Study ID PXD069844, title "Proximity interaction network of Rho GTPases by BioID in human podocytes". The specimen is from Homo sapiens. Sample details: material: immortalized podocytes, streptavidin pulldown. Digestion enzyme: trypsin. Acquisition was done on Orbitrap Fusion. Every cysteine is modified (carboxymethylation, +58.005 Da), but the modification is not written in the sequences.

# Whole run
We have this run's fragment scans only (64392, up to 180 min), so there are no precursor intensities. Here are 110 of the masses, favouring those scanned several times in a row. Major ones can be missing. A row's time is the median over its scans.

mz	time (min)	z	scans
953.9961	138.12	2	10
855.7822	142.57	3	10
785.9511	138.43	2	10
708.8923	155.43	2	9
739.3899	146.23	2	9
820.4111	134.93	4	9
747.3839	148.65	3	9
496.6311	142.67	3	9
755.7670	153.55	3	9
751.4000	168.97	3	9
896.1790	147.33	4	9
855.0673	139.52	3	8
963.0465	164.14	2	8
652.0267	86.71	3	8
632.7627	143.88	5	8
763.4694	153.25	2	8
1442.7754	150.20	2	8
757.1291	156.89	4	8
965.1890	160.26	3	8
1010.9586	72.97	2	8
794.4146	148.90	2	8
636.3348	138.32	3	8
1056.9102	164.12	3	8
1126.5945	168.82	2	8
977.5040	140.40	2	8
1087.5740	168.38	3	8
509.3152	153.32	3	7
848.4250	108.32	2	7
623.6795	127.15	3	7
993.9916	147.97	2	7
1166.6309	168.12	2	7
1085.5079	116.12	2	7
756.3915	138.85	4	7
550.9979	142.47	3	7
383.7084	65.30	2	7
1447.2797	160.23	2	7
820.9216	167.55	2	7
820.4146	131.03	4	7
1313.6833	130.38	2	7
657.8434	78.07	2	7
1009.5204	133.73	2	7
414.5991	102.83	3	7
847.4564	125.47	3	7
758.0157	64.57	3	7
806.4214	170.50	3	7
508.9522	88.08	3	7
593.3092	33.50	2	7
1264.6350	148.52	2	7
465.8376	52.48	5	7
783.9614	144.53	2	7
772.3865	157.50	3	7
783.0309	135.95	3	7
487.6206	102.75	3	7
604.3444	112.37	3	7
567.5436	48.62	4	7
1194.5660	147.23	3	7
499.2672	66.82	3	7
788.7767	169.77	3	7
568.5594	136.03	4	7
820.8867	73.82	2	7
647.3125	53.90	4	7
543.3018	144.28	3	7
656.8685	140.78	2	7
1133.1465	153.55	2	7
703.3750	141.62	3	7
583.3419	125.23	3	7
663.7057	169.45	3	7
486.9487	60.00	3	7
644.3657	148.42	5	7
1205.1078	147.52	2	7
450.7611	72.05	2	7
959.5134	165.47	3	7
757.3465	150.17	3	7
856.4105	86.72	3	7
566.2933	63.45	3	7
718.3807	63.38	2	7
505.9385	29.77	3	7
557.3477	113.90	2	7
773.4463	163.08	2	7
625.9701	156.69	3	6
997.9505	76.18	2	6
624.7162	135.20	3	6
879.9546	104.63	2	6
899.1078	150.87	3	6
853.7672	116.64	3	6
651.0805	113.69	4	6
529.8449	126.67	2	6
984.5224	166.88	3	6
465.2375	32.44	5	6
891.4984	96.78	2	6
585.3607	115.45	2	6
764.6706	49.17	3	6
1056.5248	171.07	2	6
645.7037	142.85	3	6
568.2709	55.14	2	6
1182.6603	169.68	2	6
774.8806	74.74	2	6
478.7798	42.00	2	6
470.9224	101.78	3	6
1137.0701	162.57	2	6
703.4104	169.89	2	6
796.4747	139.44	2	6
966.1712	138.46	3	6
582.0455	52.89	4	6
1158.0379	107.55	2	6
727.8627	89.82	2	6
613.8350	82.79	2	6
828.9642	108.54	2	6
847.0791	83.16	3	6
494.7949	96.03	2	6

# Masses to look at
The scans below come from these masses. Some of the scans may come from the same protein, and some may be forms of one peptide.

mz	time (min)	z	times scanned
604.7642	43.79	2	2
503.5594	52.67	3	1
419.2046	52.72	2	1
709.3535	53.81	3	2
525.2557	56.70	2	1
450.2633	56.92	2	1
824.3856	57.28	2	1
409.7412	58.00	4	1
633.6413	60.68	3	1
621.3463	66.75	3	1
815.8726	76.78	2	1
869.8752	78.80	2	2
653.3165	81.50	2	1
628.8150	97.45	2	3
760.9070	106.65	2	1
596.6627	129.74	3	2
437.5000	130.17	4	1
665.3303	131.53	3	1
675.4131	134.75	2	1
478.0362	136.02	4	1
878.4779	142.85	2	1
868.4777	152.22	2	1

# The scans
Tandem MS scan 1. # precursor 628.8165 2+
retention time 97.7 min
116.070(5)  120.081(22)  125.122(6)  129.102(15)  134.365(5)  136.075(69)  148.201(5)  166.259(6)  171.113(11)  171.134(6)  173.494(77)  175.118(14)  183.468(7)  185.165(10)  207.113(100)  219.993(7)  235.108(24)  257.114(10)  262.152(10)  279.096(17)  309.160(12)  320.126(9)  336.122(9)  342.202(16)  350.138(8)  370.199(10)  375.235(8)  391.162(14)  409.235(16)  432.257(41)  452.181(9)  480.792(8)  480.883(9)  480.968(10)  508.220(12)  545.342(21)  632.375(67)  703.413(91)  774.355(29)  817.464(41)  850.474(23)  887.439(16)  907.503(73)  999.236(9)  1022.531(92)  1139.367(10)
Peptide candidates:
1) AYDGFASIGISR (confident)
Source protein: EH domain-binding protein 1 (EHBP1, Q8NDI1)
Fragment assignments: a2 = 207.113, y10 = 1022.531, y7 = 703.413, y9 = 907.503, imm Y = 136.075, y6 = 632.375, y4 = 432.257, b2 = 235.108, y8 = 850.474, imm F = 120.081, y5 = 545.342, internal YD = 279.096, internal DGFA = 391.162, y1 = 175.118, internal IG = 171.113, y2 = 262.152, internal DGF = 320.126, internal YDG = 336.122, y3 = 375.235, b3 = 350.138

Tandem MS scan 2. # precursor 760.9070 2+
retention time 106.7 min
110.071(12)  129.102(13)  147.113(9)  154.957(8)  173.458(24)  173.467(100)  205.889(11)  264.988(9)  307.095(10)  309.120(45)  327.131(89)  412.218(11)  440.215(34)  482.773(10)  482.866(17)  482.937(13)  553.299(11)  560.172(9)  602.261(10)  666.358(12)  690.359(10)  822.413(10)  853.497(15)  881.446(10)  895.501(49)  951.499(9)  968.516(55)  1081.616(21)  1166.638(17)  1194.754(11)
Peptide candidates:
1) [Gln->pyro-Glu]-QSQLIDTLQHQVK (fairly confident)
Source protein: Uveal autoantigen with coiled-coil domains and ankyrin repeats (UACA, Q9BZF9)
Fragment assignments: b3 = 327.131, y8 = 968.516, b3-H2O = 309.120, b4 = 440.215, y9 = 1081.616, y7 = 853.497, y1-H2O = 129.102, imm H = 110.071, a4 = 412.218, b5 = 553.299, y8-NH3 = 951.499, y1 = 147.113

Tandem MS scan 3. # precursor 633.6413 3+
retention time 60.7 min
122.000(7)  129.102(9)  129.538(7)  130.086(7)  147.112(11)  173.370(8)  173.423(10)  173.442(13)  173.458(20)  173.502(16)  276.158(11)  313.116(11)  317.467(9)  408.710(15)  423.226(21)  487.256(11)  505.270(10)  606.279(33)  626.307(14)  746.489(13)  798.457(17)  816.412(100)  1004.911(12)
Peptide candidates:
1) QPLSEASNQQPLSGGEEK (fairly confident)
Source protein: Anillin (ANLN, Q9NQW6)
Fragment assignments: y8 = 816.412, y6 = 606.279, y8^2 = 408.710, b6 = 626.307, y2 = 276.158, y1 = 147.112, y1-H2O = 129.102, y1-NH3 = 130.086

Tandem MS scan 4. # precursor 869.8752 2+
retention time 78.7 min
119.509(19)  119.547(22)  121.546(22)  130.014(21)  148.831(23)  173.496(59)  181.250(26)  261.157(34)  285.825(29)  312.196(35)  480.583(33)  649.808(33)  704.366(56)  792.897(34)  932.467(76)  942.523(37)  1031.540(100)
Peptide candidates:
1) CSDNTEVEVSNLENK (fairly confident)
Source protein: Anillin (ANLN, Q9NQW6)
Fragment assignments: y9 = 1031.540, y8 = 932.467, y6 = 704.366, y2 = 261.157

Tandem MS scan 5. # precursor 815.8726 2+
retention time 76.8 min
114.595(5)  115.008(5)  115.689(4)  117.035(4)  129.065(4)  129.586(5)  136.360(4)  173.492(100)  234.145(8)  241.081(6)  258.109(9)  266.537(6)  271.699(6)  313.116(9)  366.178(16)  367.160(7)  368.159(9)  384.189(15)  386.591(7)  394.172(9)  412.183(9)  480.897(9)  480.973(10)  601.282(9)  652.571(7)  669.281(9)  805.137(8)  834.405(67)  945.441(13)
Peptide candidates:
1) [Gln->pyro-Glu]-QNSVQEQPGTACLSK (fairly confident)
Source protein: Anillin (ANLN, Q9NQW6)
Fragment assignments: y8 = 834.405, a4 = 384.189, y9-NH3 = 945.441, y11-H2O^2 = 601.282, b6 = 669.281, b4-H2O = 394.172, b3 = 313.116, b4 = 412.183, y2 = 234.145

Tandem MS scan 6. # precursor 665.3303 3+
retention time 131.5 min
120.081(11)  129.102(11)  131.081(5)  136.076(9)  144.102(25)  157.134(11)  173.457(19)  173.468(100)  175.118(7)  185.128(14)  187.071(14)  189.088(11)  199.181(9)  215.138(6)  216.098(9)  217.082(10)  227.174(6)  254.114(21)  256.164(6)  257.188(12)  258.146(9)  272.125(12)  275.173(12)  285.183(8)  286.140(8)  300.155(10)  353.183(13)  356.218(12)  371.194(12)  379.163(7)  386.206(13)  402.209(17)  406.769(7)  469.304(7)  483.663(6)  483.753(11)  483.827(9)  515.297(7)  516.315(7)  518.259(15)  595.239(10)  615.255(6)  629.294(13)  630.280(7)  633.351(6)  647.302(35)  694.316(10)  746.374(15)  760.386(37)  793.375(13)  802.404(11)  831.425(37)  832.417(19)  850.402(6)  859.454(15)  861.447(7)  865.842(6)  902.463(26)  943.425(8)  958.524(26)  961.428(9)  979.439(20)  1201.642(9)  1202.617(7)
Peptide candidates:
1) DTSQYVVGELAALENEQK (confident)
Source protein: EH domain-binding protein 1 (EHBP1, Q8NDI1)
Fragment assignments: y7 = 831.425, y6 = 760.386, y5 = 647.302, y8 = 902.463, b9 = 979.439, y4 = 518.259, y3-H2O = 386.206, b7 = 793.375, y5-H2O = 629.294, y2 = 275.173, internal GELA = 371.194, a2 = 189.088, y1-H2O = 129.102, b5 = 595.239, b2 = 217.082, internal GEL = 300.155, y2-NH3 = 258.146, b9-H2O = 961.428, imm Y = 136.076, internal VGE = 286.140, internal SQY = 379.163, y5-NH3 = 630.280, b8 = 850.402, internal VVG = 256.164

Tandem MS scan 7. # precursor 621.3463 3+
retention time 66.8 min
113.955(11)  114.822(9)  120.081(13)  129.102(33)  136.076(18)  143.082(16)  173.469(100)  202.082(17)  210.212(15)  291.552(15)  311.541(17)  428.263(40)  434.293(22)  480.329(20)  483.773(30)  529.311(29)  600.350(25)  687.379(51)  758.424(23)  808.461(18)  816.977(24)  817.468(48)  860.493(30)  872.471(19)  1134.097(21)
Peptide candidates:
1) AASPPRPLLSNASATPVGR (fairly confident)
Source protein: Anillin (ANLN, Q9NQW6)
Fragment assignments: y7 = 687.379, y4 = 428.263, y17^2 = 860.493, y5 = 529.311, y6 = 600.350, y16^2 = 816.977, y8 = 758.424, internal RPLL = 480.329, y9 = 872.471, y16-NH3^2 = 808.461, internal SN = 202.082, b2 = 143.082

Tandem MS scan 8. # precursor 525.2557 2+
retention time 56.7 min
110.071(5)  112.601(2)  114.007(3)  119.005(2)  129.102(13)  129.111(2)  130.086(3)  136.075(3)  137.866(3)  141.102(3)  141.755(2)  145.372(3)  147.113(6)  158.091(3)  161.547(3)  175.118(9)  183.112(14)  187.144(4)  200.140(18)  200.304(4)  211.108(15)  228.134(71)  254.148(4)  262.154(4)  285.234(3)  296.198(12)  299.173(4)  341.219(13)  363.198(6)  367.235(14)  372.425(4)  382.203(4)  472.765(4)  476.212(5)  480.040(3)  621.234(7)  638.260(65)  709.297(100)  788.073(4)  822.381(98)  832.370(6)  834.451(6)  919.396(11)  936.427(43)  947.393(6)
Peptide candidates:
1) INLANCTSR (confident)
Source protein: Anillin (ANLN, Q9NQW6)
Fragment assignments: y6 = 709.297, y7 = 822.381, b2 = 228.134, y5 = 638.260, y8 = 936.427, a2 = 200.140, b2-NH3 = 211.108, b3 = 341.219, y8-NH3 = 919.396, y1 = 175.118, y5-NH3 = 621.234, y3 = 363.198, y2 = 262.154, internal NLA = 299.173, y1-NH3 = 158.091

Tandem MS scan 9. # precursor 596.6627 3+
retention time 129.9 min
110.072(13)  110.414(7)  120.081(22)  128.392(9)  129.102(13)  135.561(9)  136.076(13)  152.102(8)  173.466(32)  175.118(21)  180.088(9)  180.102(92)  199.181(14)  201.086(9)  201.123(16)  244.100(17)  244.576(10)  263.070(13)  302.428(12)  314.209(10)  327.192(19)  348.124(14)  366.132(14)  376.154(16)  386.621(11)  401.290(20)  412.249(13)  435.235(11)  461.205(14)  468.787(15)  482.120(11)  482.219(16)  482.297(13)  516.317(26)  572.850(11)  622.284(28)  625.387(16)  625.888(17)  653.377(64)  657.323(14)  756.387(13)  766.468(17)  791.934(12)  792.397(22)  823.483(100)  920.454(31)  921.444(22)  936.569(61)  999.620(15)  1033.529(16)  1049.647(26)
Peptide candidates:
1) IM[Oxidation]DYSLLLGIHDIIR (confident)
Source protein: Phosphatidylinositol 5-phosphate 4-kinase type-2 gamma (PIP4K2C, Q8TBX8)
Fragment assignments: y7 = 823.483, y5 = 653.377, y8 = 936.569, y9 = 1049.647, y4 = 516.317, y1 = 175.118, y3 = 401.290, y5^2 = 327.192, y6 = 766.468, y11^2 13C = 625.888, internal SL = 201.123, b3 = 376.154, y11^2 = 625.387, y8^2 = 468.787, internal DYS-H2O = 348.124, internal DYS = 366.132, internal M[Oxidation]D = 263.070, imm Y = 136.076, y7^2 = 412.249, imm H = 110.072, internal SLL = 314.209
Probable co-eluting peptide: TGDAAQIVIGAGINMAMR (3+, m/z 596.98): y5 = 622.284, b7 = 657.323, y9 = 920.454, y10 = 1033.529

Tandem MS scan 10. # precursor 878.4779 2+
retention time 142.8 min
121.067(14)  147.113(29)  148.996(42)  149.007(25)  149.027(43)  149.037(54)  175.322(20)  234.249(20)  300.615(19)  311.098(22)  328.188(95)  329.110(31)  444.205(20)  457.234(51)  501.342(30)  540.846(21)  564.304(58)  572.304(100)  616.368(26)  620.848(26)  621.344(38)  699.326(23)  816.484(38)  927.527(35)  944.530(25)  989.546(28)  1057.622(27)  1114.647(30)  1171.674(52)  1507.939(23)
Peptide candidates:
1) [Formyl]-SVIEQGGIQTVDQLIK (fairly confident)
Source protein: Programmed cell death 6-interacting protein (PDCD6IP, Q8WUM4)
Fragment assignments: b3 = 328.188, y11 = 1171.674, b4 = 457.234, y7 = 816.484, y8-NH3 = 927.527, y10 = 1114.647, y4 = 501.342, y1 = 147.113, y9 = 1057.622, y5 = 616.368, y8 = 944.530, b7 = 699.326

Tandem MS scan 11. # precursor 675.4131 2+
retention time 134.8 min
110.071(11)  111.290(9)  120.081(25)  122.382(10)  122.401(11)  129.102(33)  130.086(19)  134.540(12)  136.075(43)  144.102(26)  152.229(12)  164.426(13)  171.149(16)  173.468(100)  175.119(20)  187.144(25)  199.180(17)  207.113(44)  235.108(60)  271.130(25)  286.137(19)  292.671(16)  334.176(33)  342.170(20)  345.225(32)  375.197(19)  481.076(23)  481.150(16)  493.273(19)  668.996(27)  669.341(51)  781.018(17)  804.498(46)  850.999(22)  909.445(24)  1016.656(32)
Peptide candidates:
1) AYVVLGQFLVLK (leaning)
Source protein: Barrier-to-autointegration factor (BANF1, O75531), if the peptide is right
Fragment assignments: b2 = 235.108, y7 = 804.498, a2 = 207.113, imm Y = 136.075, b3 = 334.176, y1-H2O = 129.102, y9 = 1016.656, imm F = 120.081, y1-NH3 = 130.086

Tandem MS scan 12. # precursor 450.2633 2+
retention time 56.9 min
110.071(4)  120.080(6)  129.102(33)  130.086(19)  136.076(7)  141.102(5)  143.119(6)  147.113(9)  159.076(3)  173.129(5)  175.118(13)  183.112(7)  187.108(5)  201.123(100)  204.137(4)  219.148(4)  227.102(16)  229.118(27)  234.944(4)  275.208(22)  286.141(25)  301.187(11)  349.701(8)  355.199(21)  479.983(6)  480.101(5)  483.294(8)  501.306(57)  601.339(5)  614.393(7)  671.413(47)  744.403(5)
Peptide candidates:
1) DLGLPEKK (confident)
Source protein: Lysine-rich nucleolar protein 1 (KNOP1, Q1ED39)
Fragment assignments: a2 = 201.123, y4 = 501.306, y6 = 671.413, y1-H2O = 129.102, b2 = 229.118, b3 = 286.141, y2 = 275.208, internal PEK = 355.199, y1-NH3 = 130.086, internal PE = 227.102, y1 = 147.113, y4-H2O = 483.294, y5 = 614.393

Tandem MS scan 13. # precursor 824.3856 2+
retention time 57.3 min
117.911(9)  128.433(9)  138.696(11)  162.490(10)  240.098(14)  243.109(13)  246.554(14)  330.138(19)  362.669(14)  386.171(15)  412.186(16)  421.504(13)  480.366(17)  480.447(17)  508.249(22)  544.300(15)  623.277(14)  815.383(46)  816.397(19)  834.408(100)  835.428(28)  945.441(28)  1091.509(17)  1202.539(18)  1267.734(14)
Peptide candidates:
1) QNSVQEQPGTACLSK (fairly confident)
Source protein: Anillin (ANLN, Q9NQW6)
Fragment assignments: y8 = 834.408, prec-H2O^2 = 815.383, y9-NH3 = 945.441, y4 = 508.249, y8-H2O = 816.397, b3 = 330.138, y11-NH3 = 1202.539, y10 = 1091.509, b4-NH3 = 412.186, internal QEQ = 386.171, b2 = 243.109

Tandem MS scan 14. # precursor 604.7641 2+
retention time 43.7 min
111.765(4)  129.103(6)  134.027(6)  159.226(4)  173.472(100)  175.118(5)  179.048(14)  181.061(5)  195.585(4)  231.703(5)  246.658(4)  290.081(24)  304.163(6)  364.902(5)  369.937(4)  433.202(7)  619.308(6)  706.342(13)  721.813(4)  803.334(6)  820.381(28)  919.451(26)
Peptide candidates:
1) CQVNSSVEER (confident)
Source protein: Anillin (ANLN, Q9NQW6)
Fragment assignments: y7 = 820.381, y8 = 919.451, b2 = 290.081, y6 = 706.342, y3 = 433.202, a1 = 134.027, y5 = 619.308, y2 = 304.163, y1 = 175.118

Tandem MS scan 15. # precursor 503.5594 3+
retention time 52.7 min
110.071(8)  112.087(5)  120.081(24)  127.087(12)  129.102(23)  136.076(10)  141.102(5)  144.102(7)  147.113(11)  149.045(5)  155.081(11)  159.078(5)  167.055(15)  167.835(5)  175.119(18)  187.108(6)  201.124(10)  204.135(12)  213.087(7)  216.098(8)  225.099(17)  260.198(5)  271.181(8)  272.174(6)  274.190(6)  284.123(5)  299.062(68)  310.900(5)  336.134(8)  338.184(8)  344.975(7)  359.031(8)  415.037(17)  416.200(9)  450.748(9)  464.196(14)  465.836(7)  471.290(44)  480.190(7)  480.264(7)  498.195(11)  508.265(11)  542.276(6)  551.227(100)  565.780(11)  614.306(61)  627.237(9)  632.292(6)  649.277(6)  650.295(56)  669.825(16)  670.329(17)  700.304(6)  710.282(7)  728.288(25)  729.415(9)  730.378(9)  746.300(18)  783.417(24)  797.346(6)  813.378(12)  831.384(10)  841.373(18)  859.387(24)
Peptide candidates:
1) EDDRETLVSQCR (confident)
Source protein: Anillin (ANLN, Q9NQW6)
Fragment assignments: y4 = 551.227, y5 = 650.295, b6-H2O = 728.288, b7 = 859.387, y1 = 175.119, b6 = 746.300, b7-H2O = 841.373, y3 = 464.196, b4-H2O = 498.195, a7 = 831.384, b5-H2O = 627.237, y2 = 336.134, y5-H2O = 632.292, imm R-NH3 = 112.087

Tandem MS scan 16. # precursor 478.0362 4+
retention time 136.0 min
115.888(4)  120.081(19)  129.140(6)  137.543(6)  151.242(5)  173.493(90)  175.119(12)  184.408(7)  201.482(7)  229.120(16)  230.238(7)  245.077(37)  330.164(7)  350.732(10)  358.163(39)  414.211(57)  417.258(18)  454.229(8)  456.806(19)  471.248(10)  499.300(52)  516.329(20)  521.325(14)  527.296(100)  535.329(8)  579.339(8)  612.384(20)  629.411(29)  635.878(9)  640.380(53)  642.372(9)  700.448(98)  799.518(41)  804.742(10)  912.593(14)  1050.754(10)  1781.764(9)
Peptide candidates:
1) REQLLLDELVALVNKR (confident)
Source protein: EH domain-binding protein 1 (EHBP1, Q8NDI1)
Fragment assignments: b4 = 527.296, y6 = 700.448, b3 = 414.211, b5 = 640.380, y4-NH3 = 499.300, y7 = 799.518, internal LDE = 358.163, internal DE = 245.077, y5 = 629.411, y5-NH3 = 612.384, y4 = 516.329, y8^2 = 456.806, y3 = 417.258, internal LD = 229.120, y9^2 = 521.325, y8 = 912.593, y1 = 175.119, y6^2 = 350.732, internal LLDE = 471.248

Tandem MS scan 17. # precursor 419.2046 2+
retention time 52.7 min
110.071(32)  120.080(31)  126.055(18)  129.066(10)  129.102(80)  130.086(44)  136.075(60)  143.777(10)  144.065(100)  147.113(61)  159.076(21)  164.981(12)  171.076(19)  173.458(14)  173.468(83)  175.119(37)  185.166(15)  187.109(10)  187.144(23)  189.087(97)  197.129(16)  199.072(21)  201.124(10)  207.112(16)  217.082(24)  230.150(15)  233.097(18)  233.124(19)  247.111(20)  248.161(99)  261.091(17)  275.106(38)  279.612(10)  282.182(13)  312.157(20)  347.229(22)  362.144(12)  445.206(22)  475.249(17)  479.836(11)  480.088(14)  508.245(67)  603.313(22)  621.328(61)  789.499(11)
Peptide candidates:
1) DTLCVTK (confident)
Source protein: Anillin (ANLN, Q9NQW6)
Fragment assignments: y2 = 248.161, a2 = 189.087, y1-H2O = 129.102, y4 = 508.245, y5 = 621.328, y1 = 147.113, y1-NH3 = 130.086, b2 = 217.082, y3 = 347.229, y5-H2O = 603.313, b2-H2O = 199.072, b3-H2O = 312.157, y2-H2O = 230.150

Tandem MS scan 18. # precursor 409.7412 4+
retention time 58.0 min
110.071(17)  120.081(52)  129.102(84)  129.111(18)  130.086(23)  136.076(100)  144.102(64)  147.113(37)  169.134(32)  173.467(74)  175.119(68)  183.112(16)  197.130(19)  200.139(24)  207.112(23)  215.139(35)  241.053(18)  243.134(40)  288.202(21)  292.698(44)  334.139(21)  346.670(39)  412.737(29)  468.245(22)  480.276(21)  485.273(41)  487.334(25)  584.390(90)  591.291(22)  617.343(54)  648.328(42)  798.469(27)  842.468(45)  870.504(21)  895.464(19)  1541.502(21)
Peptide candidates:
1) KVEQPVIEEPALKR (fairly confident)
Source protein: Lysine-rich nucleolar protein 1 (KNOP1, Q1ED39)
Fragment assignments: y5 = 584.390, y1 = 175.119, y7 = 842.468, y5^2 = 292.698, b4 = 485.273, y7-H2O^2 = 412.737, y4 = 487.334, y3-NH3^2 = 200.139, b4-NH3 = 468.245

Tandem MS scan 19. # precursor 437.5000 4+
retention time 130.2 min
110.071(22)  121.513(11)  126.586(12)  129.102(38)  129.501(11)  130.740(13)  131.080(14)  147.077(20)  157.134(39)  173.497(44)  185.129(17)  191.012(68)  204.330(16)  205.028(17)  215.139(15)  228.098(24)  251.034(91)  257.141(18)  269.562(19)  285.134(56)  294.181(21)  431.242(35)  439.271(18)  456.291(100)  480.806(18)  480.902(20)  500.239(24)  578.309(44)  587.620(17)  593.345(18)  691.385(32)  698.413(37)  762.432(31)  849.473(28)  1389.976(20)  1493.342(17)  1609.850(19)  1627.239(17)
Peptide candidates:
1) LKVDELISSAIFHFK (confident)
Source protein: Interferon-induced protein with tetratricopeptide repeats 5 (IFIT5, Q13325)
Fragment assignments: y4 = 578.309, y1-H2O = 129.102, b6 = 698.413, y3 = 431.242, y5 = 691.385, y6 = 762.432, y7 = 849.473, imm H = 110.071, y2 = 294.181

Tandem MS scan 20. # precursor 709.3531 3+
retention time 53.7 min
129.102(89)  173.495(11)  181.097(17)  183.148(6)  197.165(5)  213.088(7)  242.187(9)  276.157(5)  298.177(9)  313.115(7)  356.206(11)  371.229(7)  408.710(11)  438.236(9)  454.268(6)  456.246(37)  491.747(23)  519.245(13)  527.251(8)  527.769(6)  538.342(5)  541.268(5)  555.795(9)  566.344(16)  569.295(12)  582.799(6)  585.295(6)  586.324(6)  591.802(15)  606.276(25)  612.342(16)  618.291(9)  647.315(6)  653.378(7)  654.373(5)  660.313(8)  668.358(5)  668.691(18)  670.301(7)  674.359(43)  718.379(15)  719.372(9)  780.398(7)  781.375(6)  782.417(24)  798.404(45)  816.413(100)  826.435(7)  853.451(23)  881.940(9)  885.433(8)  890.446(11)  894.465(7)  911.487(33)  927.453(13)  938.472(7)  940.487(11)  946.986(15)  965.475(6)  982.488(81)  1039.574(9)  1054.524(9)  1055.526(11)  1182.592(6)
Compared with scan 3, this peptide measures about 227.14 Da heavier. Recurring here: that scan's y2, y6, y8 and y8^2. Moved by the same mass: that scan's b6 to 853.451 (b8 here).
Peptide candidates:
1) ARQPLSEASNQQPLSGGEEK (confident)
Source protein: Anillin (ANLN, Q9NQW6)
Fragment assignments: y8 = 816.413, y1-H2O = 129.102, y8-H2O = 798.404, y6 = 606.276, b7 = 782.417, b8 = 853.451, b5 = 566.344, b11^2 = 591.802, y5 = 519.245, y9-NH3 = 927.453, b10 13C = 1055.526, b3 = 356.206, b9 = 940.487, y8^2 = 408.710, b10 = 1054.524, internal PLS = 298.177, b6 = 653.378, b12-NH3^2 = 647.315, b10^2 = 527.769, b11-H2O^2 = 582.799, b11 = 1182.592, internal PLSGGE = 541.268, y2 = 276.157

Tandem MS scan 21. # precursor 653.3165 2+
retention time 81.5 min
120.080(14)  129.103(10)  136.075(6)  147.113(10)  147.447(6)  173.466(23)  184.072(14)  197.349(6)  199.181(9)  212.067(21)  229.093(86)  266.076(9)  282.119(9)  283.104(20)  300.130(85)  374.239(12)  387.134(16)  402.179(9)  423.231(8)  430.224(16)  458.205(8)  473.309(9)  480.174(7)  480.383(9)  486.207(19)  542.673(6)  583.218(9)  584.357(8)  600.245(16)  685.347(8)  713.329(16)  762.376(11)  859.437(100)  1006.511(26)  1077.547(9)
Peptide candidates:
1) NNAFPCQVNIK (confident)
Source protein: Anillin (ANLN, Q9NQW6)
Fragment assignments: y7 = 859.437, b2 = 229.093, b3 = 300.130, y8 = 1006.511, b2-NH3 = 212.067, b3-NH3 = 283.104, internal PCQ = 387.134, internal PCQVN = 600.245, internal PCQVNI = 713.329, y7^2 = 430.224, imm F = 120.080, y3 = 374.239, y6 = 762.376, y1-H2O = 129.103, y1 = 147.113, y9 = 1077.547, b3-H2O = 282.119, y4 = 473.309

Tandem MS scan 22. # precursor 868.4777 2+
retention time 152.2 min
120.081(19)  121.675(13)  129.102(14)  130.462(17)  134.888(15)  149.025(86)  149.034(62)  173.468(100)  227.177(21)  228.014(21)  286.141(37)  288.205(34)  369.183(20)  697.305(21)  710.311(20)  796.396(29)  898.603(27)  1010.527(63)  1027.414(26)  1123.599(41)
Peptide candidates:
1) LDGITLLTLTEYDLR (fairly confident)
Source protein: Sphingomyelin synthase-related protein 1 (SAMD8, Q96LT4)
Fragment assignments: y8 = 1010.527, y9 = 1123.599, b3 = 286.141, y2 = 288.205, y6 = 796.396

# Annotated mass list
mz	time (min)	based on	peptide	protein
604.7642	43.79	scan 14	CQVNSSVEER	ANLN
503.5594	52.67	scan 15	EDDRETLVSQCR	ANLN
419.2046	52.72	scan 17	DTLCVTK	ANLN
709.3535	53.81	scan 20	ARQPLSEASNQQPLSGGEEK	ANLN
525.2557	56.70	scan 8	INLANCTSR	ANLN
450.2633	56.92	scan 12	DLGLPEKK	KNOP1
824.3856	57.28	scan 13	QNSVQEQPGTACLSK	ANLN
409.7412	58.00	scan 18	KVEQPVIEEPALKR	KNOP1
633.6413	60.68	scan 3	QPLSEASNQQPLSGGEEK	ANLN
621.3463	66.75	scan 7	AASPPRPLLSNASATPVGR	ANLN
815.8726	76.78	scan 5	[Gln->pyro-Glu]-QNSVQEQPGTACLSK	ANLN
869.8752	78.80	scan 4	CSDNTEVEVSNLENK	ANLN
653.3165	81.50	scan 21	NNAFPCQVNIK	ANLN
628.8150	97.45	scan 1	AYDGFASIGISR	EHBP1
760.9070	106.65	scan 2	[Gln->pyro-Glu]-QSQLIDTLQHQVK	UACA
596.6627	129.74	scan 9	IM[Oxidation]DYSLLLGIHDIIR	PIP4K2C
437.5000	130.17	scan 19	LKVDELISSAIFHFK	IFIT5
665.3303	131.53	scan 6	DTSQYVVGELAALENEQK	EHBP1
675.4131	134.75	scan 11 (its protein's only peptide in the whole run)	AYVVLGQFLVLK (uncertain)	BANF1, if the peptide is right (rests on one peptide)
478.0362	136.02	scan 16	REQLLLDELVALVNKR	EHBP1
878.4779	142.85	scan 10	[Formyl]-SVIEQGGIQTVDQLIK	PDCD6IP
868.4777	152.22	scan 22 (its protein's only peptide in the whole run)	LDGITLLTLTEYDLR	SAMD8 (rests on one peptide)

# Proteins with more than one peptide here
- Scans 1, 6 and 16: 3 peptides of EH domain-binding protein 1 (EHBP1, Q8NDI1). These scans cover residues 507-518, 1069-1086 and 1174-1189 of its 1231 residues.
- Scans 3, 4, 5, 7, 8, 13, 14, 15, 17, 20 and 21: 10 peptides of Anillin (ANLN, Q9NQW6). These scans cover residues 40-59, 71-85, 180-198, 223-237, 707-717, 978-987, 1032-1040 and 1066-1084 of its 1124 residues.
- Scans 12 and 18: 2 peptides of Lysine-rich nucleolar protein 1 (KNOP1, Q1ED39). These scans cover residues 9-16 and 275-288 of its 458 residues.